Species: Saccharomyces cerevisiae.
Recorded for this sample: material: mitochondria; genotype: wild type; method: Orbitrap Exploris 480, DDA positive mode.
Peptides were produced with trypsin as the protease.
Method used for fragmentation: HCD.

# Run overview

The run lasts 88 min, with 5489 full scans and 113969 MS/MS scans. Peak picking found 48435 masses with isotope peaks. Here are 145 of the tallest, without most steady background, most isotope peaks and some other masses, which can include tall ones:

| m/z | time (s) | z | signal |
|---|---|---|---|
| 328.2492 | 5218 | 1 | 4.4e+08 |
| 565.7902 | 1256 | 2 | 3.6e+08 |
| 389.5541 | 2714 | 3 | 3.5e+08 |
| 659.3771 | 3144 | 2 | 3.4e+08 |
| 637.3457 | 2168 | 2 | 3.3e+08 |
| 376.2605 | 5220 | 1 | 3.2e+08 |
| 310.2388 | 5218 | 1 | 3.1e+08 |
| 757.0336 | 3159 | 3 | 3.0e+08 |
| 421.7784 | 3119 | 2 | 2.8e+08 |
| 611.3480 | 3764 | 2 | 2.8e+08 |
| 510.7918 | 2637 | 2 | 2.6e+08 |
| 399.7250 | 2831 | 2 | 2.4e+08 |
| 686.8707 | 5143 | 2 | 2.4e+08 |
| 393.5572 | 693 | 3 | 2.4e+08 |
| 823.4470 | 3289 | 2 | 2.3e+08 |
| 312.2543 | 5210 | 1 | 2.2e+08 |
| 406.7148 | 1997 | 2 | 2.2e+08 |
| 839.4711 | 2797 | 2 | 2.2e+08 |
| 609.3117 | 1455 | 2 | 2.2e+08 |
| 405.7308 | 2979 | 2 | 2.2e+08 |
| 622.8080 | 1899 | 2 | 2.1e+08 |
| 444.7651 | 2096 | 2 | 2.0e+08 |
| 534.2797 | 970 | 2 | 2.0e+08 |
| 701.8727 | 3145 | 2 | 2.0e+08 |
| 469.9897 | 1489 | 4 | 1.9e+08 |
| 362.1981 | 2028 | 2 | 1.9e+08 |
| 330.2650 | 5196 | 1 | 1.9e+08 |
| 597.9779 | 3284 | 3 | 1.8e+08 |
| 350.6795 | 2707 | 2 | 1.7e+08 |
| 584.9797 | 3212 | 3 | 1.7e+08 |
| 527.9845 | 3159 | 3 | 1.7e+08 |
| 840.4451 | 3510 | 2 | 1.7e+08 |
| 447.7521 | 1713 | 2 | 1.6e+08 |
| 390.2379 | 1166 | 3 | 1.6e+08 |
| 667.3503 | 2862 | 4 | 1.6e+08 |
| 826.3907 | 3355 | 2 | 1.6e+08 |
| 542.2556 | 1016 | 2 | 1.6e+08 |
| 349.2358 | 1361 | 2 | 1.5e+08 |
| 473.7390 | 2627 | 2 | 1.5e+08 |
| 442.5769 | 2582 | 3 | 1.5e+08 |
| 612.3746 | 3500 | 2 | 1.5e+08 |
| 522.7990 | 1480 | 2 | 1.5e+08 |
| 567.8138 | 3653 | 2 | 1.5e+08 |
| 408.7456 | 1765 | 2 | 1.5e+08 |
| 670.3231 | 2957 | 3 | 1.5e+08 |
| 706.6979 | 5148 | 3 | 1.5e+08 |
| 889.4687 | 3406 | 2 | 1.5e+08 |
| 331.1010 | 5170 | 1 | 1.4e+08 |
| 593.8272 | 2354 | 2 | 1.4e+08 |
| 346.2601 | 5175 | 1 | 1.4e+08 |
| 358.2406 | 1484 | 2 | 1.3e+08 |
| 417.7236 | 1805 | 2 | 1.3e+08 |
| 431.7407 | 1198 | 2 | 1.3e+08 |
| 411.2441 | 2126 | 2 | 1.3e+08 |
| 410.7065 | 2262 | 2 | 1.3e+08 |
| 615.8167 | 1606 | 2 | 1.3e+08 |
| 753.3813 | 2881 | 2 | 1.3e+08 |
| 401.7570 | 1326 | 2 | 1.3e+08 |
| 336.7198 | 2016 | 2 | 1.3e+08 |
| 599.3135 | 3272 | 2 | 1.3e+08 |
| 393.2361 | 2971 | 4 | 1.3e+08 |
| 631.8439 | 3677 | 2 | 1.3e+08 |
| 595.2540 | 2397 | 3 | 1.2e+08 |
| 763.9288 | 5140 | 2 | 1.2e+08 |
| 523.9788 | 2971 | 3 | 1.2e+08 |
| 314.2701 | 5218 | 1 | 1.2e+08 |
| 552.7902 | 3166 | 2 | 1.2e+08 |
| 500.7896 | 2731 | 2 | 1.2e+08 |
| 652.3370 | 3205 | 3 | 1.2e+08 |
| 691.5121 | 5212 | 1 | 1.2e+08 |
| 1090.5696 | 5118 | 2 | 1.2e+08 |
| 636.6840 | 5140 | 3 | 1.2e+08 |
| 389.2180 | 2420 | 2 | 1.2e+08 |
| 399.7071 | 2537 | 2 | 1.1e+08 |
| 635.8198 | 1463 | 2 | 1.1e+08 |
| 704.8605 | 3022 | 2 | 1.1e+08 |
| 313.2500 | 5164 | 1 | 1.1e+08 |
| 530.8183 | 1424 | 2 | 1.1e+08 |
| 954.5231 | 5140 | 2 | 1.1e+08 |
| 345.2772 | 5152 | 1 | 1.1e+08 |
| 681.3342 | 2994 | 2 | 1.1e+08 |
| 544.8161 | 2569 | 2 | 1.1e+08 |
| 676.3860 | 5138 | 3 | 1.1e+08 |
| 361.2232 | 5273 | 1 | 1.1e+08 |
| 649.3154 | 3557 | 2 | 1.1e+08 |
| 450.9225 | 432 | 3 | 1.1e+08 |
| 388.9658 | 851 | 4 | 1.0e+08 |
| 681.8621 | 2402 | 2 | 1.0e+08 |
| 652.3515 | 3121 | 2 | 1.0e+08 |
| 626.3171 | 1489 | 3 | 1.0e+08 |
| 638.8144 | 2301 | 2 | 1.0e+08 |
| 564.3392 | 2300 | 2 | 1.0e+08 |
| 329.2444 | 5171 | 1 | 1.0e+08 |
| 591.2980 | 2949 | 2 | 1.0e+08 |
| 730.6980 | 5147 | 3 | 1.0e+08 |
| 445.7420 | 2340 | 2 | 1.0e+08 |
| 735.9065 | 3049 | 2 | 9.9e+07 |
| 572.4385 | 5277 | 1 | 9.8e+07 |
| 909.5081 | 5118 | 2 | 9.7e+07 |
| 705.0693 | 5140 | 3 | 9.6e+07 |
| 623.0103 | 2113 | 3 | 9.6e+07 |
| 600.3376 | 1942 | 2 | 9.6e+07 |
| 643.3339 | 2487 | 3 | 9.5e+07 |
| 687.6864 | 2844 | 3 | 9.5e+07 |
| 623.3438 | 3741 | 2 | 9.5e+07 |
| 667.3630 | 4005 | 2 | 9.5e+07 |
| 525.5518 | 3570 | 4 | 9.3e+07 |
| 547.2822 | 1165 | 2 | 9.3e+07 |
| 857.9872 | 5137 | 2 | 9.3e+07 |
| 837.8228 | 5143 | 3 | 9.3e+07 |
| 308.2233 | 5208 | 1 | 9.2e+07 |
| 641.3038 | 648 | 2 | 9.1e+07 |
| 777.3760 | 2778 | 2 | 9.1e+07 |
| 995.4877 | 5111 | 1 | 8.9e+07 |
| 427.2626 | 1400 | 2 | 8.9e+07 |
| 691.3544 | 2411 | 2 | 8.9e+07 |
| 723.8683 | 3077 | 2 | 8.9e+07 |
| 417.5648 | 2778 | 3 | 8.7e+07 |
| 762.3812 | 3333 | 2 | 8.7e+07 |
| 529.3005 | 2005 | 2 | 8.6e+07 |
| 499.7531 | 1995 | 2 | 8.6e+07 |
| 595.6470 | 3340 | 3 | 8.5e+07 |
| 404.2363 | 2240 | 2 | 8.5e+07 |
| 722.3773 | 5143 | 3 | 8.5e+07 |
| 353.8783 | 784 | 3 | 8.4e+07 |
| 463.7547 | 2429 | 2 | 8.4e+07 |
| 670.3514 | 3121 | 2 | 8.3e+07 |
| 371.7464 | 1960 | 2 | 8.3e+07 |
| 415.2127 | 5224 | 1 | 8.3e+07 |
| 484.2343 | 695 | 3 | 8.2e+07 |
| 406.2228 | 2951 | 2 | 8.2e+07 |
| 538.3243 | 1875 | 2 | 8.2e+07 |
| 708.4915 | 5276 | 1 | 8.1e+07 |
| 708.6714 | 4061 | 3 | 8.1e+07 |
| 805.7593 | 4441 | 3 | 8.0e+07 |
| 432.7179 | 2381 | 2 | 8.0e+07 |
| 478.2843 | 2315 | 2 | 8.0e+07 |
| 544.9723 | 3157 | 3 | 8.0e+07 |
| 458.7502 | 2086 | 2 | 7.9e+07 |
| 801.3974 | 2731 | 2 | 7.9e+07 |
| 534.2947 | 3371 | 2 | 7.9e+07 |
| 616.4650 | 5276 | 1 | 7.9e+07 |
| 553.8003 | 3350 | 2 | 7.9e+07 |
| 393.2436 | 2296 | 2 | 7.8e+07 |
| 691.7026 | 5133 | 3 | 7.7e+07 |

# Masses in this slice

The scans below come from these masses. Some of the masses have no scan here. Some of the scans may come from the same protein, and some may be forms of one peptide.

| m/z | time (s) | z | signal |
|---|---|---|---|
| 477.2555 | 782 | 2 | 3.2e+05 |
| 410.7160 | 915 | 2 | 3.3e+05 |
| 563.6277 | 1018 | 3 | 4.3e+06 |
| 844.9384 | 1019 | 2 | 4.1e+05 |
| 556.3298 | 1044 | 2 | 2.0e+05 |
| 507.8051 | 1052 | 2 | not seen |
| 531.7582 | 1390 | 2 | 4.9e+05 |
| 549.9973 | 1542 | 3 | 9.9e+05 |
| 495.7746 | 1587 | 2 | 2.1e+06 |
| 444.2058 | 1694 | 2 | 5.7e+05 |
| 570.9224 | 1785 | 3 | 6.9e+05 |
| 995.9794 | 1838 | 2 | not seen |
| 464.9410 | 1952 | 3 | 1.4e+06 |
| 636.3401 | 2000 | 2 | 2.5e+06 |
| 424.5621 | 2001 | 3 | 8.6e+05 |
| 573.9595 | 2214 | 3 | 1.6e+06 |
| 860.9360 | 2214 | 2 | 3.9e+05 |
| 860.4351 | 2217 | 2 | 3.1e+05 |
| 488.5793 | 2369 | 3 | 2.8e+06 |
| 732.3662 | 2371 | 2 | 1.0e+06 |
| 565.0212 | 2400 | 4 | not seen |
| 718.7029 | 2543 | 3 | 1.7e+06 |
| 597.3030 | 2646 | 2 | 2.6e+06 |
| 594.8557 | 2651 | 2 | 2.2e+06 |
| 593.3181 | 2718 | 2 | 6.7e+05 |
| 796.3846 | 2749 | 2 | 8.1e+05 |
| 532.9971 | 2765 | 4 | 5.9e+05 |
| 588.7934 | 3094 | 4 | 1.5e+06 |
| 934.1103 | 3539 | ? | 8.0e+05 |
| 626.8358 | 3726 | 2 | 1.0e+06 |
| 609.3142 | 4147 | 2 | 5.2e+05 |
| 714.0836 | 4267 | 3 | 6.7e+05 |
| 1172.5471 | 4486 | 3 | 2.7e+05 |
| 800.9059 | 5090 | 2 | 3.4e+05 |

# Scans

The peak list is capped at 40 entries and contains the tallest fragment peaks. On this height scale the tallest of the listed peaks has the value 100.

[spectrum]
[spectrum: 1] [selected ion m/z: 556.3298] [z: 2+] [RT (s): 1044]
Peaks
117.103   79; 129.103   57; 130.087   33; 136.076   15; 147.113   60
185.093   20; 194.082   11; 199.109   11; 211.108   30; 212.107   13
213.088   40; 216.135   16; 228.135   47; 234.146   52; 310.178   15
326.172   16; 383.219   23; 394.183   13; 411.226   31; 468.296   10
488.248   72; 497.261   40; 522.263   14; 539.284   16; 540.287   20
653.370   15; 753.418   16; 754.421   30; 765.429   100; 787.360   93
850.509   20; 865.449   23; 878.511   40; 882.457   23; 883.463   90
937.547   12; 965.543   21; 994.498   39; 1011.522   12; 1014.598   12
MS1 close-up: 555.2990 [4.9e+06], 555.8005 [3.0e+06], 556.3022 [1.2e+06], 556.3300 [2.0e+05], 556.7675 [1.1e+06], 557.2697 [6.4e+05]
Marked peaks: 147.113 y1 | 234.146 y2 | 1014.598 y9 | 199.109 b2 | 468.296 b4 | 765.429 b7 | 383.219 b7(2+) | 878.511 b8 | 965.543 b9 | 129.103 y1-H2O | 130.087 y1-NH3 | 216.135 y2-H2O | 310.178 b6-NH3(2+) | 937.547 a9 | 411.226 internal PAEI
Best match: PTLRPAEISK
Confidence: 99%
Source protein: ARS-binding factor 2, mitochondrial (ABF2, Q02486)

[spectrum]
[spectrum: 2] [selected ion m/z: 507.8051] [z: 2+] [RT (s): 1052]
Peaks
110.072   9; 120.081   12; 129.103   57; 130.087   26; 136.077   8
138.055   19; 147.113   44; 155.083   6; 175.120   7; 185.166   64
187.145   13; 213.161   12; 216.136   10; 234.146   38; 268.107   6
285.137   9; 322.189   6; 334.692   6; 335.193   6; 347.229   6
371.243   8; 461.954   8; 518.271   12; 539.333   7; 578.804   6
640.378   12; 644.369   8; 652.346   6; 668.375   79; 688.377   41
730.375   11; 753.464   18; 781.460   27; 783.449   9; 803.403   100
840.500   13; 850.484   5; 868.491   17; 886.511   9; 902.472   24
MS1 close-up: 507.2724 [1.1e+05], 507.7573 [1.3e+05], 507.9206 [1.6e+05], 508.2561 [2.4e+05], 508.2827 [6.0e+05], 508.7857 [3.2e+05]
Compared with scan 1, this peptide measures about 97.05 Da lighter. The peaks in common include scan 1's y1 and y2. Shifted by that mass, divided by the ion's charge: that scan's b4 to 371.243 (b3 here), b7 to 668.375 (b6 here), b7(2+) to 334.692 (b6(2+) here), b8 to 781.460 (b7 here), b9 to 868.491 (b8 here).
Marked peaks: 147.113 y1 | 234.146 y2 | 347.229 y3 | 644.369 y6 | 371.243 b3 | 539.333 b5 | 668.375 b6 | 334.692 b6(2+) | 781.460 b7 | 868.491 b8 | 129.103 y1-H2O | 130.087 y1-NH3 | 216.136 y2-H2O | 850.484 b8-H2O | 187.145 a2 | 640.378 a6 | 753.464 a7 | 840.500 a8
Best match: TLRPAEISK
Confidence: 99%
Source protein: ARS-binding factor 2, mitochondrial (ABF2, Q02486)

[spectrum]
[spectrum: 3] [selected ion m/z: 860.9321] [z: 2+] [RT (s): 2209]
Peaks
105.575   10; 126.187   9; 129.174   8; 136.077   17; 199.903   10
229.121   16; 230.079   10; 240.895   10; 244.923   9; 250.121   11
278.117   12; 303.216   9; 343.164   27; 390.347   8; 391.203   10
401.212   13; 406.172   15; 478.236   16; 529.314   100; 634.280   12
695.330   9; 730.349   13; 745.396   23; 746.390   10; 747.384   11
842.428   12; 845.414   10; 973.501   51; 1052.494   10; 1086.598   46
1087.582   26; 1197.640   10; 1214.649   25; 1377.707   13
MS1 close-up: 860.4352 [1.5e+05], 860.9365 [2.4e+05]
Marked peaks: 303.216 y2 | 529.314 y4 | 745.396 y6 | 973.501 y8 | 1086.598 y9 | 1214.649 y10 | 1377.707 y11 | 746.390 y12(2+) | 229.121 b2 | 343.164 b3 | 634.280 b5 | 747.384 b6 | 1197.640 y10-NH3 | 730.349 b6-NH3 | 230.079 internal DN | 250.121 internal NY-CO | 278.117 internal NY | 136.077 imm. Y
Best match: LDNYQLLDTDPERK as its M+1 isotope
Confidence: 99%
Source protein: Iron-sulfur cluster assembly factor IBA57, mitochondrial (IBA57, P47158)

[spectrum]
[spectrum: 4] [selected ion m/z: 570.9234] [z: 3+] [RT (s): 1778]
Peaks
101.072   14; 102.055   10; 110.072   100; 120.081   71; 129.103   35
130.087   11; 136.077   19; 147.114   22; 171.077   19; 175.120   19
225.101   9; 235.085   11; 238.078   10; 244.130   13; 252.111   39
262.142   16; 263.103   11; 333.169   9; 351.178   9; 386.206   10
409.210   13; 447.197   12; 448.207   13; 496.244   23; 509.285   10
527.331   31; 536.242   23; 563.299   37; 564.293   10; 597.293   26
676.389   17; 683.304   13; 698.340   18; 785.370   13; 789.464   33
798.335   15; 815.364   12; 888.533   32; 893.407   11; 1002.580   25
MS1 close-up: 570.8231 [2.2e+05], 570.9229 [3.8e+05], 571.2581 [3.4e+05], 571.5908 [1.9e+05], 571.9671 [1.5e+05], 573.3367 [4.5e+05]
Marked peaks: 147.114 y1 | 262.142 y2 | 409.210 y3 | 496.244 y4 | 597.293 y5 | 698.340 y6 | 785.370 y7 | 244.130 b2 | 536.242 b4 | 683.304 b5 | 798.335 b6 | 129.103 y1-H2O | 130.087 y1-NH3 | 448.207 y8-H2O(2+) | 101.072 imm. Q | 102.055 imm. E | 120.081 imm. F | 136.077 imm. Y
Best match: KDYEFDQSTTSFDK
Confidence: 99%
Source protein: Medium-chain fatty acid ethyl ester synthase/esterase 2 (EHT1, P38295)

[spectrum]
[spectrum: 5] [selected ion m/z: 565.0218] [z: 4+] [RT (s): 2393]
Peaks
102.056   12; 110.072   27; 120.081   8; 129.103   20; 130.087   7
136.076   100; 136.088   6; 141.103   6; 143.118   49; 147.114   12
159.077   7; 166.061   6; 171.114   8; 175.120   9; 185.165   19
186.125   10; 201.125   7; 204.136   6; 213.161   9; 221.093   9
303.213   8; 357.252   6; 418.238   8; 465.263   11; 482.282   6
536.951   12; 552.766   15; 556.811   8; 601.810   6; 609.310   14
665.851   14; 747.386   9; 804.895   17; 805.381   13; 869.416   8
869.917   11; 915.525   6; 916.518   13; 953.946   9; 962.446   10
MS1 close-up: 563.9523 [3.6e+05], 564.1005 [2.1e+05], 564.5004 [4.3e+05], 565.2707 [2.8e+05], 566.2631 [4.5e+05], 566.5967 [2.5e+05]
Marked peaks: 147.114 y1 | 303.213 y2 | 418.238 y3 | 552.766 y8(2+) | 609.310 y9(2+) | 665.851 y10(2+) | 747.386 y11(2+) | 804.895 y12(2+) | 869.416 y13(2+) | 962.446 y15(2+) | 171.114 b2 | 129.103 y1-H2O | 130.087 y1-NH3 | 953.946 y15-NH3(2+) | 143.118 a2 | 221.093 internal YG | 102.056 imm. E | 110.072 imm. H | 136.076 imm. Y | 869.917 y13(2+) iso1
Best match: GIYGEEDYILHYDRDDRK
Confidence: 99%
Source protein: Putative mitochondrial translation system component PET127 (PET127, P32606)

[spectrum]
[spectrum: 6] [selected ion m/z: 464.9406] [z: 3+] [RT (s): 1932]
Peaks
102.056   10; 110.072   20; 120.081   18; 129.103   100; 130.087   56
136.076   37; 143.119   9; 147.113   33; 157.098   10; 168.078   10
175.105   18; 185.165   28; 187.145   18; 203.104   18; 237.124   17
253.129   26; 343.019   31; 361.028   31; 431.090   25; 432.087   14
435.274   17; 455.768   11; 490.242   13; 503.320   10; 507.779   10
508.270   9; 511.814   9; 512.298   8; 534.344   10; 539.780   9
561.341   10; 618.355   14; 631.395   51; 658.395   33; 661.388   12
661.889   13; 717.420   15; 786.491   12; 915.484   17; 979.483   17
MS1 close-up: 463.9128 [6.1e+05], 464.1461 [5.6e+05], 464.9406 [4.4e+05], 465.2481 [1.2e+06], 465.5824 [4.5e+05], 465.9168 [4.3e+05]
Marked peaks: 147.113 y1 | 561.341 y5 | 658.395 y6 | 786.491 y7 | 511.814 y9(2+) | 661.388 y12(2+) | 129.103 y1-H2O | 130.087 y1-NH3 | 490.242 b5-H2O | 102.056 imm. E | 110.072 imm. H | 120.081 imm. F | 661.889 y12(2+) iso1
Best match: AGIEHVKPPGFIK
Confidence: 99%
Source protein: Succinate/fumarate mitochondrial transporter (SFC1, P33303)

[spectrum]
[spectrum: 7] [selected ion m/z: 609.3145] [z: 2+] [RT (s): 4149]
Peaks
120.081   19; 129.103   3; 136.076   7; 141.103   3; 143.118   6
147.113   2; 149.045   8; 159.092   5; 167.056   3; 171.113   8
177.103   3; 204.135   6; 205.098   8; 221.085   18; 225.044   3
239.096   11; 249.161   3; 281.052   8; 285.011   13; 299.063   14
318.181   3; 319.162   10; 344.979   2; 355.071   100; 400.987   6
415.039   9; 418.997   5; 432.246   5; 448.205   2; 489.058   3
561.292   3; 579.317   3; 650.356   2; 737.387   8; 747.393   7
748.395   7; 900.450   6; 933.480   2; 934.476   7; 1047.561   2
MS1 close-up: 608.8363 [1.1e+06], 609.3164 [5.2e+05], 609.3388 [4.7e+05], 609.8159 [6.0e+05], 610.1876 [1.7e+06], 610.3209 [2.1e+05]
Marked peaks: 147.113 y1 | 204.135 y2 | 319.162 y3 | 432.246 y4 | 579.317 y5 | 650.356 y6 | 737.387 y7 | 900.450 y8 | 205.098 b2 | 318.181 b3 | 129.103 y1-H2O | 177.103 a2 | 120.081 imm. F | 136.076 imm. Y
Best match: FGLYSAFLN[Deamidated]GK
Confidence: 99%
Source protein: Iron-sulfur cluster assembly factor IBA57, mitochondrial (IBA57, P47158)

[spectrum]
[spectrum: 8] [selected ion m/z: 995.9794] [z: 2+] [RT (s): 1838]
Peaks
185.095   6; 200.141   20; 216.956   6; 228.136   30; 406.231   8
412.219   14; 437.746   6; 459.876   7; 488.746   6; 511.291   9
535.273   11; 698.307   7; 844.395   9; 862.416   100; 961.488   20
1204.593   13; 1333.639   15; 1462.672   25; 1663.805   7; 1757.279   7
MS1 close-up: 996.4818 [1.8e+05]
Marked peaks: 406.231 y4 | 535.273 y5 | 862.416 y8 | 961.488 y9 | 1204.593 y11 | 1462.672 y13 | 228.136 b2 | 844.395 y8-H2O | 412.219 b4-H2O | 511.291 b5-H2O | 200.141 a2
Best match: NLTTVEENEVPTEEGTTK
Confidence: 90%
Source protein: Iron-sulfur cluster assembly factor IBA57, mitochondrial (IBA57, P47158)

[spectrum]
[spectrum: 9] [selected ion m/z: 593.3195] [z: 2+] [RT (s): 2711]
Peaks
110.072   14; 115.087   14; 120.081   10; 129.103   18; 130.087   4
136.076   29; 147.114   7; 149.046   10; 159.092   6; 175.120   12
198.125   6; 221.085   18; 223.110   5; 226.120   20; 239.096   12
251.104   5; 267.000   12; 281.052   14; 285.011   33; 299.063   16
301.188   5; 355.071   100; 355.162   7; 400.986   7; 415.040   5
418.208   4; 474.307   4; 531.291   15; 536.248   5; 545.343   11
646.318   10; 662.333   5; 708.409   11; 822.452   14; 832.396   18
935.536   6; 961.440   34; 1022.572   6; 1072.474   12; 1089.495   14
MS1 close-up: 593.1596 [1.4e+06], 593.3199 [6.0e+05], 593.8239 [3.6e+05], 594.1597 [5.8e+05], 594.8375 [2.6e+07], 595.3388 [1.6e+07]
Marked peaks: 175.120 y1 | 474.307 y4 | 545.343 y5 | 708.409 y6 | 822.452 y7 | 935.536 y8 | 1022.572 y9 | 251.104 b2 | 223.110 a2 | 136.076 imm. Y
Best match: YSLNYAVISR
Confidence: 99%
Source protein: Folic acid synthesis protein FOL1 (FOL1, P53848)

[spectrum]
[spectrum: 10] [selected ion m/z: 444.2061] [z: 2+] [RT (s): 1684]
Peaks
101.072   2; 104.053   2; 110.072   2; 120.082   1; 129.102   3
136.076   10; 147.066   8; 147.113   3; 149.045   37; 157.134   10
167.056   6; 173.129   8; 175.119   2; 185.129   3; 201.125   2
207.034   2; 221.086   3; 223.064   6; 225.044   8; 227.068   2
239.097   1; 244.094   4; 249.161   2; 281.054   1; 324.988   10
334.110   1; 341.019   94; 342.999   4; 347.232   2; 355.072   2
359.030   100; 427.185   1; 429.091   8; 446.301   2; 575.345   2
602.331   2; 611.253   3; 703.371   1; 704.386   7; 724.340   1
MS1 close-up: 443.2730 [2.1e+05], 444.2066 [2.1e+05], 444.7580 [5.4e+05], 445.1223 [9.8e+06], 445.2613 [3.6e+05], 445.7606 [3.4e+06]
Marked peaks: 147.113 y1 | 611.253 y5 | 724.340 y6 | 129.102 y1-H2O | 249.161 a2 | 104.053 imm. M | 136.076 imm. Y
Best match: YISDMMK
Confidence: 90%
Source protein: Putative mitochondrial translation system component PET127 (PET127, P32606)

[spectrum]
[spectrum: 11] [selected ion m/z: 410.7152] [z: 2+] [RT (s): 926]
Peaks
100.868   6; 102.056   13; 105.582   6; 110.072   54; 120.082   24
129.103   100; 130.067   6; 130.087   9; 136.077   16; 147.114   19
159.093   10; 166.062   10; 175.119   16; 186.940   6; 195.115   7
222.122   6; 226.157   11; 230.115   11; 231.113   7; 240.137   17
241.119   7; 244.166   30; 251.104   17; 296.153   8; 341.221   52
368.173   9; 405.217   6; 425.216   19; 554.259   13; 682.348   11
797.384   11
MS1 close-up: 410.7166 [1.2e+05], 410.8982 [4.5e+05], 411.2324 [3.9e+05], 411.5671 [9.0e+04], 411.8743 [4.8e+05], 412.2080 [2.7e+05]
Marked peaks: none
Best match: unassigned

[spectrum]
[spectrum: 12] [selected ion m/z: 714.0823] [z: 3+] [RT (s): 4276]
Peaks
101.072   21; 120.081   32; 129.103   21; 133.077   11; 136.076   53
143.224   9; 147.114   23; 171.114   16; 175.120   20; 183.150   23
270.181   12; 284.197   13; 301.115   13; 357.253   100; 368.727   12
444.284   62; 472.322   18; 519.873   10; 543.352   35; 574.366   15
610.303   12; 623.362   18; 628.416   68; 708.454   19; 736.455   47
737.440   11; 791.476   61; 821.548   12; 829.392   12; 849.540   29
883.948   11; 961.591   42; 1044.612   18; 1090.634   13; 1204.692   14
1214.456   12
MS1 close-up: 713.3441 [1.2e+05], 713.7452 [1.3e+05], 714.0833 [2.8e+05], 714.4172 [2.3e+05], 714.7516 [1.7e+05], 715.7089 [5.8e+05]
Marked peaks: 175.120 y1 | 472.322 y4 | 628.416 y6 | 791.476 y7 | 961.591 y9 | 1090.634 y10 | 1204.692 y11 | 623.362 b6 | 736.455 b7 | 368.727 b7(2+) | 849.540 b8 | 101.072 a1 | 708.454 a7 | 171.114 internal GL | 284.197 internal GLL | 301.115 internal NEG | 136.076 imm. Y
Best match: QRPAGLLISNEGLYGVALLR
Confidence: 99%
Source protein: Iron-sulfur cluster assembly factor IBA57, mitochondrial (IBA57, P47158)

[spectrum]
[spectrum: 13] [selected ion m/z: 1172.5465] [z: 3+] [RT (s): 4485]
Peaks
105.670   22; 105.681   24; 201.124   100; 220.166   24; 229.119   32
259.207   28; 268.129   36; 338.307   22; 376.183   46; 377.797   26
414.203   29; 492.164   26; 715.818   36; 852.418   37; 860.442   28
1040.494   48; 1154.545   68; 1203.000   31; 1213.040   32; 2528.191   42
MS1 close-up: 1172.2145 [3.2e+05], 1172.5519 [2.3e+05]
Marked peaks: 376.183 y3 | 852.418 y7 | 1040.494 y9 | 1154.545 y10 | 229.119 b2 | 201.124 a2 | 414.203 internal PSTQ
Best match: DIPSTQTPNFFHASDVSTWEVNSTFTDINDK as its M+2 isotope
Confidence: 50%
Other contenders: DIPSTQTPN[Deamidated]FFHASDVSTWEVNSTFTDINDK as its M+1 isotope (5%); none of these (45%)
Source protein: Putative mitochondrial translation system component PET127 (PET127, P32606), if the peptide is right

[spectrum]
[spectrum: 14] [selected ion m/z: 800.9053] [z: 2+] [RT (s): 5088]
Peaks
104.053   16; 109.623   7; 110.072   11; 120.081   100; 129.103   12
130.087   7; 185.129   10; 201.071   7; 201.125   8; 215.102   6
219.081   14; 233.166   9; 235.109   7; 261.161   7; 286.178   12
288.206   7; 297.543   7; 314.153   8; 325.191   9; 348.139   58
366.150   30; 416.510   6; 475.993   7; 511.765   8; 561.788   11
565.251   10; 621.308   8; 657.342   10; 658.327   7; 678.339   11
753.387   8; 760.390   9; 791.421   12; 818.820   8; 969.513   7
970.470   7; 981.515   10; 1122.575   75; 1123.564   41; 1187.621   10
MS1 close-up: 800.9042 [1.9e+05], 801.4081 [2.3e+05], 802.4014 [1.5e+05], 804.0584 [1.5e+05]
Marked peaks: 565.251 y5 | 678.339 y6 | 791.421 y7 | 1122.575 y10 | 561.788 y10(2+) | 219.081 b2 | 366.150 b3 | 129.103 y1-H2O | 130.087 y1-NH3 | 201.071 b2-H2O | 348.139 b3-H2O | 201.125 internal LS | 233.166 internal FL-CO | 235.109 internal SF | 261.161 internal FL | 104.053 imm. M | 120.081 imm. F
Best match: MSFLPSFILSDESK
Confidence: 99%
Source protein: Mitochondrial import receptor subunit TOM7 (TOM7, P53507)

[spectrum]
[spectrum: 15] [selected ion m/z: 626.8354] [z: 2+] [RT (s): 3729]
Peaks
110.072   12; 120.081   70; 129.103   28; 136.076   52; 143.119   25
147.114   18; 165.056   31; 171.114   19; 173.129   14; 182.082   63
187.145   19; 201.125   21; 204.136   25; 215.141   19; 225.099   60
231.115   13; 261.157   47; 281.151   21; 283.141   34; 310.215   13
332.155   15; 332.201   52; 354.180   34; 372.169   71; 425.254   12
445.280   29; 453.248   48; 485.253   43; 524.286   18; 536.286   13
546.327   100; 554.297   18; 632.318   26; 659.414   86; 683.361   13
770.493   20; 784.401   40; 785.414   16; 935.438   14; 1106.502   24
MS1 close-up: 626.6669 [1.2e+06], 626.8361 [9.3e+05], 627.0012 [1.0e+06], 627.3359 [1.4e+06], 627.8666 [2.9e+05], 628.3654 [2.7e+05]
Marked peaks: 182.082 y1 | 281.151 y2 | 171.114 b2 | 453.248 b5 | 524.286 b6 | 143.119 a2 | 425.254 a5 | 283.141 internal PGQ | 354.180 internal APGQ | 554.297 internal PGQAVT | 120.081 imm. F | 136.076 imm. Y
Best match: VAPGQAVTFTVY
Confidence: 90%
Source protein: Succinate/fumarate mitochondrial transporter (SFC1, P33303)

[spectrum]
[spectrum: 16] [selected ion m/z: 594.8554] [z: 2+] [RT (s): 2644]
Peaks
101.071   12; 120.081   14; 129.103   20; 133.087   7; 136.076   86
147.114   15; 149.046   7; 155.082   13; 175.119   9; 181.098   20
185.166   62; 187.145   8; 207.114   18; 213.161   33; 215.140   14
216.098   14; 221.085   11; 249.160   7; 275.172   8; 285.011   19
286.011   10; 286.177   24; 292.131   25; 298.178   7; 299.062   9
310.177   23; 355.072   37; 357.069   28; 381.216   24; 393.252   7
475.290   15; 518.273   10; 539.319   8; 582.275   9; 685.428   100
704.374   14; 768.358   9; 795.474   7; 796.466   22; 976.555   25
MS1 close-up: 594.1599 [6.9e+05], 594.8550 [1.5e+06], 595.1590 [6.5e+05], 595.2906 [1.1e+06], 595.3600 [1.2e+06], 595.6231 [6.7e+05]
Marked peaks: 147.114 y1 | 275.172 y2 | 475.290 y4 | 685.428 y6 | 976.555 y8 | 213.161 b2 | 129.103 y1-H2O | 286.177 y5-NH3(2+) | 795.474 y7-H2O | 796.466 y7-NH3 | 185.166 a2 | 292.131 internal YQ | 298.178 internal PLS | 539.319 internal PLSLQ | 101.071 imm. Q | 136.076 imm. Y
Best match: VLYQPLSLQK
Confidence: 99%
Source protein: Putative mitochondrial translation system component PET127 (PET127, P32606)

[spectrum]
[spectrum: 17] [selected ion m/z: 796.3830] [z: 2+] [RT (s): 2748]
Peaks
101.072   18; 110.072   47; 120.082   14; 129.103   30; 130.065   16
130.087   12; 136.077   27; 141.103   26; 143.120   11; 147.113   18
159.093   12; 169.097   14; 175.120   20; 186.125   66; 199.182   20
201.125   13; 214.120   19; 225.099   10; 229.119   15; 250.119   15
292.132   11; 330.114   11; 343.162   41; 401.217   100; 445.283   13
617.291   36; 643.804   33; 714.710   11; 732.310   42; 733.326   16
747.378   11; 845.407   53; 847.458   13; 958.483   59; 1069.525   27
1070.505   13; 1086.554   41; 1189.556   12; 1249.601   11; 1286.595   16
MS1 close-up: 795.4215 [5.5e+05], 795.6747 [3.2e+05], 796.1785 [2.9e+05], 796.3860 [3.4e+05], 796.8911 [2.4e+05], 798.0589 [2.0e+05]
Marked peaks: 175.120 y1 | 401.217 y3 | 617.291 y5 | 732.310 y6 | 845.407 y7 | 958.483 y8 | 1086.554 y9 | 1249.601 y10 | 229.119 b2 | 343.162 b3 | 747.378 b6 | 1069.525 y9-NH3 | 201.125 a2 | 292.132 internal YQ | 101.072 imm. Q | 136.077 imm. Y
Best match: LDNYQLLDTDPER
Confidence: 90%
Source protein: Iron-sulfur cluster assembly factor IBA57, mitochondrial (IBA57, P47158)

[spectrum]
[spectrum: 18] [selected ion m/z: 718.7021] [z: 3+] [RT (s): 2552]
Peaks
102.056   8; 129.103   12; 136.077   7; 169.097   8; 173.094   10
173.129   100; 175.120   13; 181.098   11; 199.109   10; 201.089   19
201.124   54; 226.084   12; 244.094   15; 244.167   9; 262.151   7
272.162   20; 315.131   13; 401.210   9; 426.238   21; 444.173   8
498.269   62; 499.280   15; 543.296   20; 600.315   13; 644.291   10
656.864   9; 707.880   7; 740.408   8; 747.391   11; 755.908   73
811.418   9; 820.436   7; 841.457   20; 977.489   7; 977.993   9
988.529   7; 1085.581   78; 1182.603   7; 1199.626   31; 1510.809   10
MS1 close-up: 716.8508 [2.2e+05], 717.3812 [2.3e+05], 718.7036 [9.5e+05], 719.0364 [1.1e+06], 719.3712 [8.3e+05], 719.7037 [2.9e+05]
Marked peaks: 175.120 y1 | 498.269 y4 | 740.408 y6 | 841.457 y7 | 988.529 y8 | 1085.581 y9 | 543.296 y9(2+) | 1199.626 y10 | 600.315 y10(2+) | 656.864 y11(2+) | 1510.809 y13 | 755.908 y13(2+) | 820.436 y14(2+) | 977.489 y17(2+) | 201.124 b2 | 272.162 b3 | 401.210 b4 | 644.291 b6 | 1182.603 y10-NH3 | 747.391 y13-NH3(2+) | 811.418 y14-H2O(2+) | 173.129 a2 | 244.167 a3 | 173.094 internal AE-CO | 181.098 internal PT-H2O | 199.109 internal PT | 201.089 internal AE | 226.084 internal EN-H2O | 244.094 internal EN | 315.131 internal AEN | 426.238 internal PTLN | 444.173 internal AENE | 102.056 imm. E | 977.993 y17(2+) iso1
Best match: SLAENEPTLNPFTNKPPER
Confidence: 99%
Source protein: Iron-sulfur cluster assembly factor IBA57, mitochondrial (IBA57, P47158)

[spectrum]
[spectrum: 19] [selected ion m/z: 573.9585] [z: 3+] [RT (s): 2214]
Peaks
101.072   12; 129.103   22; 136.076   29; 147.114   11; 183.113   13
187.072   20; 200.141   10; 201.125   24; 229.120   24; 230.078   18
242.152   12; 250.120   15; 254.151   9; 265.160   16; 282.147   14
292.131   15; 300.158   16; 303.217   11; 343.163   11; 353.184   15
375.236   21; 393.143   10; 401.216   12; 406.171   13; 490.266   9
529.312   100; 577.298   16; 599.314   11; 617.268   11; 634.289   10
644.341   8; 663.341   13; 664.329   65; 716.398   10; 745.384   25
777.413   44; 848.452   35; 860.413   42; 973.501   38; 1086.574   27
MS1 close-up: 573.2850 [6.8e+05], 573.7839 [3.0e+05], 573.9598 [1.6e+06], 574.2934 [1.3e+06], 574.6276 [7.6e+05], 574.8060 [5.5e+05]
Compared with scan 17, this peptide measures about 128.10 Da heavier. Recurring here: scan 17's b2 and b3. Moved by the same mass: scan 17's y1 to 303.217 (y2 here), y3 to 529.312 (y4 here), y5 to 745.384 (y6 here), y6 to 860.413 (y7 here), y7 to 973.501 (y8 here).
Marked peaks: 147.114 y1 | 303.217 y2 | 529.312 y4 | 265.160 y4(2+) | 644.341 y5 | 745.384 y6 | 860.413 y7 | 973.501 y8 | 1086.574 y9 | 229.120 b2 | 343.163 b3 | 634.289 b5 | 129.103 y1-H2O | 599.314 y10-NH3(2+) | 617.268 b5-NH3 | 201.125 a2 | 230.078 internal DN | 242.152 internal QL | 292.131 internal YQ | 393.143 internal DNY | 101.072 imm. Q | 136.076 imm. Y
Best match: LDNYQLLDTDPERK
Confidence: 99%
Source protein: Iron-sulfur cluster assembly factor IBA57, mitochondrial (IBA57, P47158)

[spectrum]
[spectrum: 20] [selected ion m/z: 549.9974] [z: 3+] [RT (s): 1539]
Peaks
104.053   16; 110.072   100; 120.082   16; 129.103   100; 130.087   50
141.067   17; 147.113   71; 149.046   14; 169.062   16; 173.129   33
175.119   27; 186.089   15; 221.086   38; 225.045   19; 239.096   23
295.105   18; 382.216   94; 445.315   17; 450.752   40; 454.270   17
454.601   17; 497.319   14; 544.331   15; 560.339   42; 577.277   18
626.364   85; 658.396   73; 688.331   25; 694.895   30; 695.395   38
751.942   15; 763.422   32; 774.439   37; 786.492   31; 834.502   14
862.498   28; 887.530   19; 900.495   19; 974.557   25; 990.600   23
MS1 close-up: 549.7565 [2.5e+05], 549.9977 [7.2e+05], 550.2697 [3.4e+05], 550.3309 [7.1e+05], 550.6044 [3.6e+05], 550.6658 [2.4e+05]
Compared with scan 6, the neutral mass is about 255.17 Da heavier. Shared peaks include that scan's y1, y6 and y7.
Marked peaks: 147.113 y1 | 658.396 y6 | 786.492 y7 | 497.319 b5 | 626.364 b6 | 763.422 b7 | 382.216 b7(2+) | 862.498 b8 | 990.600 b9 | 544.331 b10(2+) | 694.895 b13(2+) | 129.103 y1-H2O | 130.087 y1-NH3 | 834.502 a8 | 110.072 imm. H | 120.082 imm. F | 695.395 b13(2+) iso1
Best match: RVAGIEHVKPPGFIK
Confidence: 99%
Source protein: Succinate/fumarate mitochondrial transporter (SFC1, P33303)

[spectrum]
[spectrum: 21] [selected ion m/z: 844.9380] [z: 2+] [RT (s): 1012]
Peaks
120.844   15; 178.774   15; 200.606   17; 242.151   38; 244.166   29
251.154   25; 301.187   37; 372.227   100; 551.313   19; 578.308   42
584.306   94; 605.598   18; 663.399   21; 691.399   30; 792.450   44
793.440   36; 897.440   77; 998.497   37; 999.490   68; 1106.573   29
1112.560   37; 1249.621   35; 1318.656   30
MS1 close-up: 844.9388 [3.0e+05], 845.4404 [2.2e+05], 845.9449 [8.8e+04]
Marked peaks: 244.166 y2 | 301.187 y3 | 372.227 y4 | 584.306 y6 | 897.440 y9 | 998.497 y10 | 242.151 b2 | 578.308 b5 | 691.399 b6 | 792.450 b7 | 663.399 a6 | 251.154 internal HL
Best match: LQAQHLTPSEPN[Deamidated]AGPK
Confidence: 98%
Source protein: Succinate/fumarate mitochondrial transporter (SFC1, P33303)

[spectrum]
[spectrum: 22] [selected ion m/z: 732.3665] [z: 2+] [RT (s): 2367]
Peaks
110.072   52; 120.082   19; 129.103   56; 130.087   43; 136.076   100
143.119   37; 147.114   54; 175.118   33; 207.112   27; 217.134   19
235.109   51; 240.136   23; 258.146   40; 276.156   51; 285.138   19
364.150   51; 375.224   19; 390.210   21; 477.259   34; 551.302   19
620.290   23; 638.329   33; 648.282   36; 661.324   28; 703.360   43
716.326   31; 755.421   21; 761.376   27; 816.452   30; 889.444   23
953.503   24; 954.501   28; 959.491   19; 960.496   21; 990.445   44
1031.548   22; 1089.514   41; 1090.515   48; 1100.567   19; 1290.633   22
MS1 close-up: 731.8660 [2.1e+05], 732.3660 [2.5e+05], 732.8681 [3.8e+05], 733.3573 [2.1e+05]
Marked peaks: 147.114 y1 | 276.156 y2 | 375.224 y3 | 703.360 y6 | 816.452 y7 | 953.503 y8 | 477.259 y8(2+) | 1100.567 y9 | 235.109 b2 | 364.150 b3 | 648.282 b5 | 761.376 b6 | 990.445 b8 | 1089.514 b9 | 129.103 y1-H2O | 130.087 y1-NH3 | 258.146 y2-H2O | 207.112 a2 | 620.290 a5 | 285.138 internal FH | 110.072 imm. H | 120.082 imm. F | 136.076 imm. Y | 954.501 y8 iso1 | 1090.515 b9 iso1
Best match: YAEFHIDNVVEK
Confidence: 99%
Source protein: Iron-sulfur cluster assembly factor IBA57, mitochondrial (IBA57, P47158)

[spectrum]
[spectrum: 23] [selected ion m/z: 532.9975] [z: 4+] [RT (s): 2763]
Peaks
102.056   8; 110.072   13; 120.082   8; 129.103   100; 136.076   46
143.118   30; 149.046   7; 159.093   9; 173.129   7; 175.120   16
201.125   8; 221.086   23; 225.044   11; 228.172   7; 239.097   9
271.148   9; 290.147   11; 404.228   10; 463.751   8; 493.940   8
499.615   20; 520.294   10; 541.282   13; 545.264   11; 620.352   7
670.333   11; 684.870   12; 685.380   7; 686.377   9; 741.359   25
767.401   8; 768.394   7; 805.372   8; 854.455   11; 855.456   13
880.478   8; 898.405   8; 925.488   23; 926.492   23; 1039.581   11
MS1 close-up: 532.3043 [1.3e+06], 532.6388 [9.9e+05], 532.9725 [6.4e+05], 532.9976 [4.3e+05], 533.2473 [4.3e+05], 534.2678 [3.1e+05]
Against scan 5, the neutral mass is about 128.10 Da lighter. Shifted by that mass, divided by the ion's charge: that scan's y2 to 175.120 (y1 here), y3 to 290.147 (y2 here), y9(2+) to 545.264 (y8(2+) here), y13(2+) to 805.372 (y12(2+) here), y15(2+) to 898.405 (y14(2+) here).
Marked peaks: 175.120 y1 | 290.147 y2 | 545.264 y8(2+) | 805.372 y12(2+) | 898.405 y14(2+) | 143.118 a2 | 102.056 imm. E | 110.072 imm. H | 136.076 imm. Y
Best match: GIYGEEDYILHYDRDDR
Confidence: 90%
Source protein: Putative mitochondrial translation system component PET127 (PET127, P32606)

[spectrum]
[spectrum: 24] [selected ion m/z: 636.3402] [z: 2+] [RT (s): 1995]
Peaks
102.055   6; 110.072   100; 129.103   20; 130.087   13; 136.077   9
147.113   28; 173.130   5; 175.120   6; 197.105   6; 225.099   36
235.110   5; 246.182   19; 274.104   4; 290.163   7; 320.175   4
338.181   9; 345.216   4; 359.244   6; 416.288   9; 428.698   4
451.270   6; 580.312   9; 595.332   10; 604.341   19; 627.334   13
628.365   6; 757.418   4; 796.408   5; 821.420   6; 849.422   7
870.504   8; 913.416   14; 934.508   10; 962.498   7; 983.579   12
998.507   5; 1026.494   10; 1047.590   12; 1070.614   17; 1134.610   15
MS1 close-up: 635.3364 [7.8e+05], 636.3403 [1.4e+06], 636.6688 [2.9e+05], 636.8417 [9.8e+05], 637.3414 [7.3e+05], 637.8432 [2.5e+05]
Marked peaks: 147.113 y1 | 246.182 y2 | 416.288 y4 | 821.420 y7 | 934.508 y8 | 1047.590 y9 | 1134.610 y10 | 225.099 b2 | 338.181 b3 | 451.270 b4 | 580.312 b5 | 428.698 b7(2+) | 913.416 b8 | 1026.494 b9 | 129.103 y1-H2O | 130.087 y1-NH3 | 628.365 y6-CH4SO | 983.579 y9-CH4SO | 1070.614 y10-CH4SO | 320.175 b3-H2O | 962.498 b9-CH4SO | 197.105 a2 | 998.507 a9 | 604.341 prec-CH4SO(2+) | 627.334 prec-H2O(2+) | 102.055 imm. E | 110.072 imm. H
Best match: HSLLEM[Oxidation]EGIVK
Confidence: 99%
Source protein: Large ribosomal subunit protein uL11m (MRPL19, P53875)

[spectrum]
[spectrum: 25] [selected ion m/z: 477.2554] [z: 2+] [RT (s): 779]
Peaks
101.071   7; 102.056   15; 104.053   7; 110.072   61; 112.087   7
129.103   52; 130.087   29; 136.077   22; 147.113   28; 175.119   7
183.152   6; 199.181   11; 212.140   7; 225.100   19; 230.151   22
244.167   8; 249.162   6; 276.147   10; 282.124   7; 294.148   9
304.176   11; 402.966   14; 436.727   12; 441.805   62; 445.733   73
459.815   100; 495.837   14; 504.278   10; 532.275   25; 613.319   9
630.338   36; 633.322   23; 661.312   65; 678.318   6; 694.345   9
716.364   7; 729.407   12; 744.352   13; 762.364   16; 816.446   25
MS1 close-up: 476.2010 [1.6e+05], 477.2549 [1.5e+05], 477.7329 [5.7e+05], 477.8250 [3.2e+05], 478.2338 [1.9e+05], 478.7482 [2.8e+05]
Marked peaks: 175.119 y1 | 630.338 y6 | 729.407 y7 | 816.446 y8 | 225.100 b2 | 613.319 y6-NH3 | 104.053 imm. M | 110.072 imm. H | 112.087 imm. R-NH3
Best match: HSVPLGGMR
Confidence: 98%
Source protein: Folic acid synthesis protein FOL1 (FOL1, P53848)

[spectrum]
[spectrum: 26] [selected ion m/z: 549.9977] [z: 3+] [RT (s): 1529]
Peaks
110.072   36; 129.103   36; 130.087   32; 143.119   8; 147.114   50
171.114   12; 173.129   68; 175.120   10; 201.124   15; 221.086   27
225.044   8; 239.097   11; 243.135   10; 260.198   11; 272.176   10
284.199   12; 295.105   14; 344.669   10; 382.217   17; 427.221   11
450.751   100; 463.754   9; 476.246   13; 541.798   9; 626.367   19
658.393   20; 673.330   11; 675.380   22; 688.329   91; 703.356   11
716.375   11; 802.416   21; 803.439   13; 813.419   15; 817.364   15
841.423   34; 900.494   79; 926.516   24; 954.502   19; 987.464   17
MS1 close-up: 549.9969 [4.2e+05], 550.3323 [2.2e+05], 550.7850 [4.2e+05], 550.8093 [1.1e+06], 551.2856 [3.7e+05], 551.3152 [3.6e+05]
The same precursor as scan 20 and at about the same time. The peaks in common include that scan's b6, b7(2+), y1 and y6.
Marked peaks: 147.114 y1 | 260.198 y2 | 658.393 y6 | 626.367 b6 | 382.217 b7(2+) | 129.103 y1-H2O | 130.087 y1-NH3 | 110.072 imm. H
Best match: RVAGIEHVKPPGFIK
Confidence: 90%
Source protein: Succinate/fumarate mitochondrial transporter (SFC1, P33303)

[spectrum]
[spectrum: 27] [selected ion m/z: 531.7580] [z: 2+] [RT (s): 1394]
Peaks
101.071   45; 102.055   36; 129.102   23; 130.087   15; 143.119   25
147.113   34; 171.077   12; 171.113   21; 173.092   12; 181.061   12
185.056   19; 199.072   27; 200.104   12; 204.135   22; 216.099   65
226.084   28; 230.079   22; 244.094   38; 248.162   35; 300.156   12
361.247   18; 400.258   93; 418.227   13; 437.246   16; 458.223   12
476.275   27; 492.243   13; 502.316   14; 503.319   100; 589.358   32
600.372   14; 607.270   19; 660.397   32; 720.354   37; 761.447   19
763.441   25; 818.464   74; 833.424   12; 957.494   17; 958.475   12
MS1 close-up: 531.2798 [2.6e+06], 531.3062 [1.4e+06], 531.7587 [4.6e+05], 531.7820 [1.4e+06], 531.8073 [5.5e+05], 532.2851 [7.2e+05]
Marked peaks: 492.243 y4 | 607.270 y5 | 720.354 y6 | 230.079 b2 | 102.055 imm. E
Best match: NDILDTESR
Confidence: 90%
Source protein: Putative mitochondrial translation system component PET127 (PET127, P32606)
Another precursor seems to contribute: NEGTALDITK/2 at m/z 531.28, with 147.113 y1 | 244.094 b2 | 248.162 y2 | 361.247 y3 | 476.275 y4 | 589.358 y5 | 660.397 y6 | 761.447 y7 | 818.464 y8

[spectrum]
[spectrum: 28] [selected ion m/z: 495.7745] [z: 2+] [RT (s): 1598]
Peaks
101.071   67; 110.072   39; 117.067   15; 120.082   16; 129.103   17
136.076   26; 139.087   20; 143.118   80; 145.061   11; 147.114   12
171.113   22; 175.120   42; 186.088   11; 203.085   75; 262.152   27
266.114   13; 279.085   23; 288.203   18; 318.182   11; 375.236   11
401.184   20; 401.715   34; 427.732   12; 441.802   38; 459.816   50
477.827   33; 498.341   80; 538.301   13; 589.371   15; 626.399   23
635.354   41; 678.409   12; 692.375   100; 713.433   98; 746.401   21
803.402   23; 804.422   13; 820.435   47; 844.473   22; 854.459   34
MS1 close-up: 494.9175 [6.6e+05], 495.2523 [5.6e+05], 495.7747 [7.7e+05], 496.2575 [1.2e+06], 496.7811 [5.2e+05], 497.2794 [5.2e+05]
Marked peaks: 175.120 y1 | 262.152 y2 | 375.236 y3 | 538.301 y4 | 635.354 y5 | 318.182 y5(2+) | 692.375 y6 | 820.435 y7 | 171.113 b2 | 803.402 y7-NH3 | 401.715 y7-H2O(2+) | 143.118 a2 | 101.071 imm. Q | 136.076 imm. Y
Best match: GIQGPYISR
Confidence: 99%
Source protein: Iron-sulfur cluster assembly factor IBA57, mitochondrial (IBA57, P47158)
Another precursor seems to contribute: M[Oxidation]MSQPLLR/2 at m/z 496.26, with 279.085 b2 | 288.203 y2 | 498.341 y4 | 626.399 y5 | 713.433 y6 | 844.473 y7

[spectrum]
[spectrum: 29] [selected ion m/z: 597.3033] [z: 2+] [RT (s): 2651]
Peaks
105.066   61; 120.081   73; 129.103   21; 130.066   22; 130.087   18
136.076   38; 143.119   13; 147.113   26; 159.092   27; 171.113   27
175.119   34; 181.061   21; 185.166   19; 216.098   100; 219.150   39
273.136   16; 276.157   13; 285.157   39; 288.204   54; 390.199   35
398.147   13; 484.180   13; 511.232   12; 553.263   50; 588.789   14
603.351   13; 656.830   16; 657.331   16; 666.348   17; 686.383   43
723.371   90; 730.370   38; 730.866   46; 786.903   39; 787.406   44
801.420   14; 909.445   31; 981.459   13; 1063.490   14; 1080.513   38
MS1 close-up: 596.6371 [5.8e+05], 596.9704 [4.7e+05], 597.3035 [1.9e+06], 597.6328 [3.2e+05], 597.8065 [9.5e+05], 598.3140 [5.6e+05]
Marked peaks: 147.113 y1 | 276.157 y2 | 390.199 y3 | 553.263 y4 | 666.348 y5 | 723.371 y6 | 909.445 y7 | 1080.513 y9 | 171.113 b2 | 285.157 b3 | 129.103 y1-H2O | 130.087 y1-NH3 | 1063.490 y9-NH3 | 511.232 b5-NH3 | 143.119 a2 | 588.789 prec-NH3(2+) | 136.076 imm. Y | 159.092 imm. W
Best match: LGNWGLYNEK
Confidence: 99%
Source protein: Iron-sulfur cluster assembly factor IBA57, mitochondrial (IBA57, P47158)

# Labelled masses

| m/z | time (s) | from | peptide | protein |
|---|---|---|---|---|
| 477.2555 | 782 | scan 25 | HSVPLGGMR | FOL1 |
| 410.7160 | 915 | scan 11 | no label | - |
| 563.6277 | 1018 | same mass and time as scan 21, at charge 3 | LQAQHLTPSEPN[Deamidated]AGPK | SFC1 |
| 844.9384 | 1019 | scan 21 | LQAQHLTPSEPN[Deamidated]AGPK | SFC1 |
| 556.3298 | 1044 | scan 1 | PTLRPAEISK | ABF2 |
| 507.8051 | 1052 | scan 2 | TLRPAEISK | ABF2 |
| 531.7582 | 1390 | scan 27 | NDILDTESR | PET127 |
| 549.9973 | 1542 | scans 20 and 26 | RVAGIEHVKPPGFIK | SFC1 |
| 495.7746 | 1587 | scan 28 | GIQGPYISR | IBA57 |
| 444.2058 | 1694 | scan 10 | YISDMMK | PET127 |
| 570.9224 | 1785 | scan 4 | KDYEFDQSTTSFDK | EHT1 |
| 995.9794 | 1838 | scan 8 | NLTTVEENEVPTEEGTTK | IBA57 |
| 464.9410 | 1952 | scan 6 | AGIEHVKPPGFIK | SFC1 |
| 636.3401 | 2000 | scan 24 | HSLLEM[Oxidation]EGIVK | MRPL19 |
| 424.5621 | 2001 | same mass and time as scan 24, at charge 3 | HSLLEM[Oxidation]EGIVK | MRPL19 |
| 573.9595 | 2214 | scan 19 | LDNYQLLDTDPERK | IBA57 |
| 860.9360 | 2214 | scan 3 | LDNYQLLDTDPERK as its M+1 isotope | IBA57 |
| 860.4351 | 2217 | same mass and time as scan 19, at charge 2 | LDNYQLLDTDPERK | IBA57 |
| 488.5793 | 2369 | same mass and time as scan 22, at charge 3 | YAEFHIDNVVEK | IBA57 |
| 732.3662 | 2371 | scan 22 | YAEFHIDNVVEK | IBA57 |
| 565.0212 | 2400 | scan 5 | GIYGEEDYILHYDRDDRK | PET127 |
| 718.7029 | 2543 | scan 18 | SLAENEPTLNPFTNKPPER | IBA57 |
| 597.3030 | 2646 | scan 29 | LGNWGLYNEK | IBA57 |
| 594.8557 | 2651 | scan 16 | VLYQPLSLQK | PET127 |
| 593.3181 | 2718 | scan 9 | YSLNYAVISR | FOL1 |
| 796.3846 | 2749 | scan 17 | LDNYQLLDTDPER | IBA57 |
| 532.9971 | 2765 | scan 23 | GIYGEEDYILHYDRDDR | PET127 |
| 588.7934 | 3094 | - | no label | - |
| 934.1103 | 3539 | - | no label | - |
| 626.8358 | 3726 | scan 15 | VAPGQAVTFTVY | SFC1 |
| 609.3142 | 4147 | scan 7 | FGLYSAFLN[Deamidated]GK | IBA57 |
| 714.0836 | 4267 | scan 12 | QRPAGLLISNEGLYGVALLR | IBA57 |
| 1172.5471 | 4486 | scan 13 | DIPSTQTPNFFHASDVSTWEVNSTFTDINDK as its M+2 isotope (uncertain) | PET127, if the peptide is right |
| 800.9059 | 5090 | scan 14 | MSFLPSFILSDESK | TOM7 |

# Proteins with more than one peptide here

- Scans 1 and 2: 2 peptides of ARS-binding factor 2, mitochondrial (ABF2, Q02486). These scans cover residues 66-75 of its 183 residues.
- Scans 3, 7, 8, 12, 17, 18, 19, 22, 28 and 29: 9 peptides of Iron-sulfur cluster assembly factor IBA57, mitochondrial (IBA57, P47158). These scans cover residues 83-100, 114-143, 382-426 and 431-450 of its 497 residues.
- Scans 5, 10, 16, 23 and 27: 5 peptides of Putative mitochondrial translation system component PET127 (PET127, P32606). These scans cover residues 188-197, 501-518, 656-664 and 666-672 of its 800 residues. Scan 13 may belong here too.
- Scans 6, 15, 20, 21 and 26: 4 peptides of Succinate/fumarate mitochondrial transporter (SFC1, P33303). These scans cover residues 43-57, 139-154 and 286-297 of its 322 residues.
- Scans 9 and 25: 2 peptides of Folic acid synthesis protein FOL1 (FOL1, P53848). These scans cover residues 13-21 and 69-78 of its 824 residues.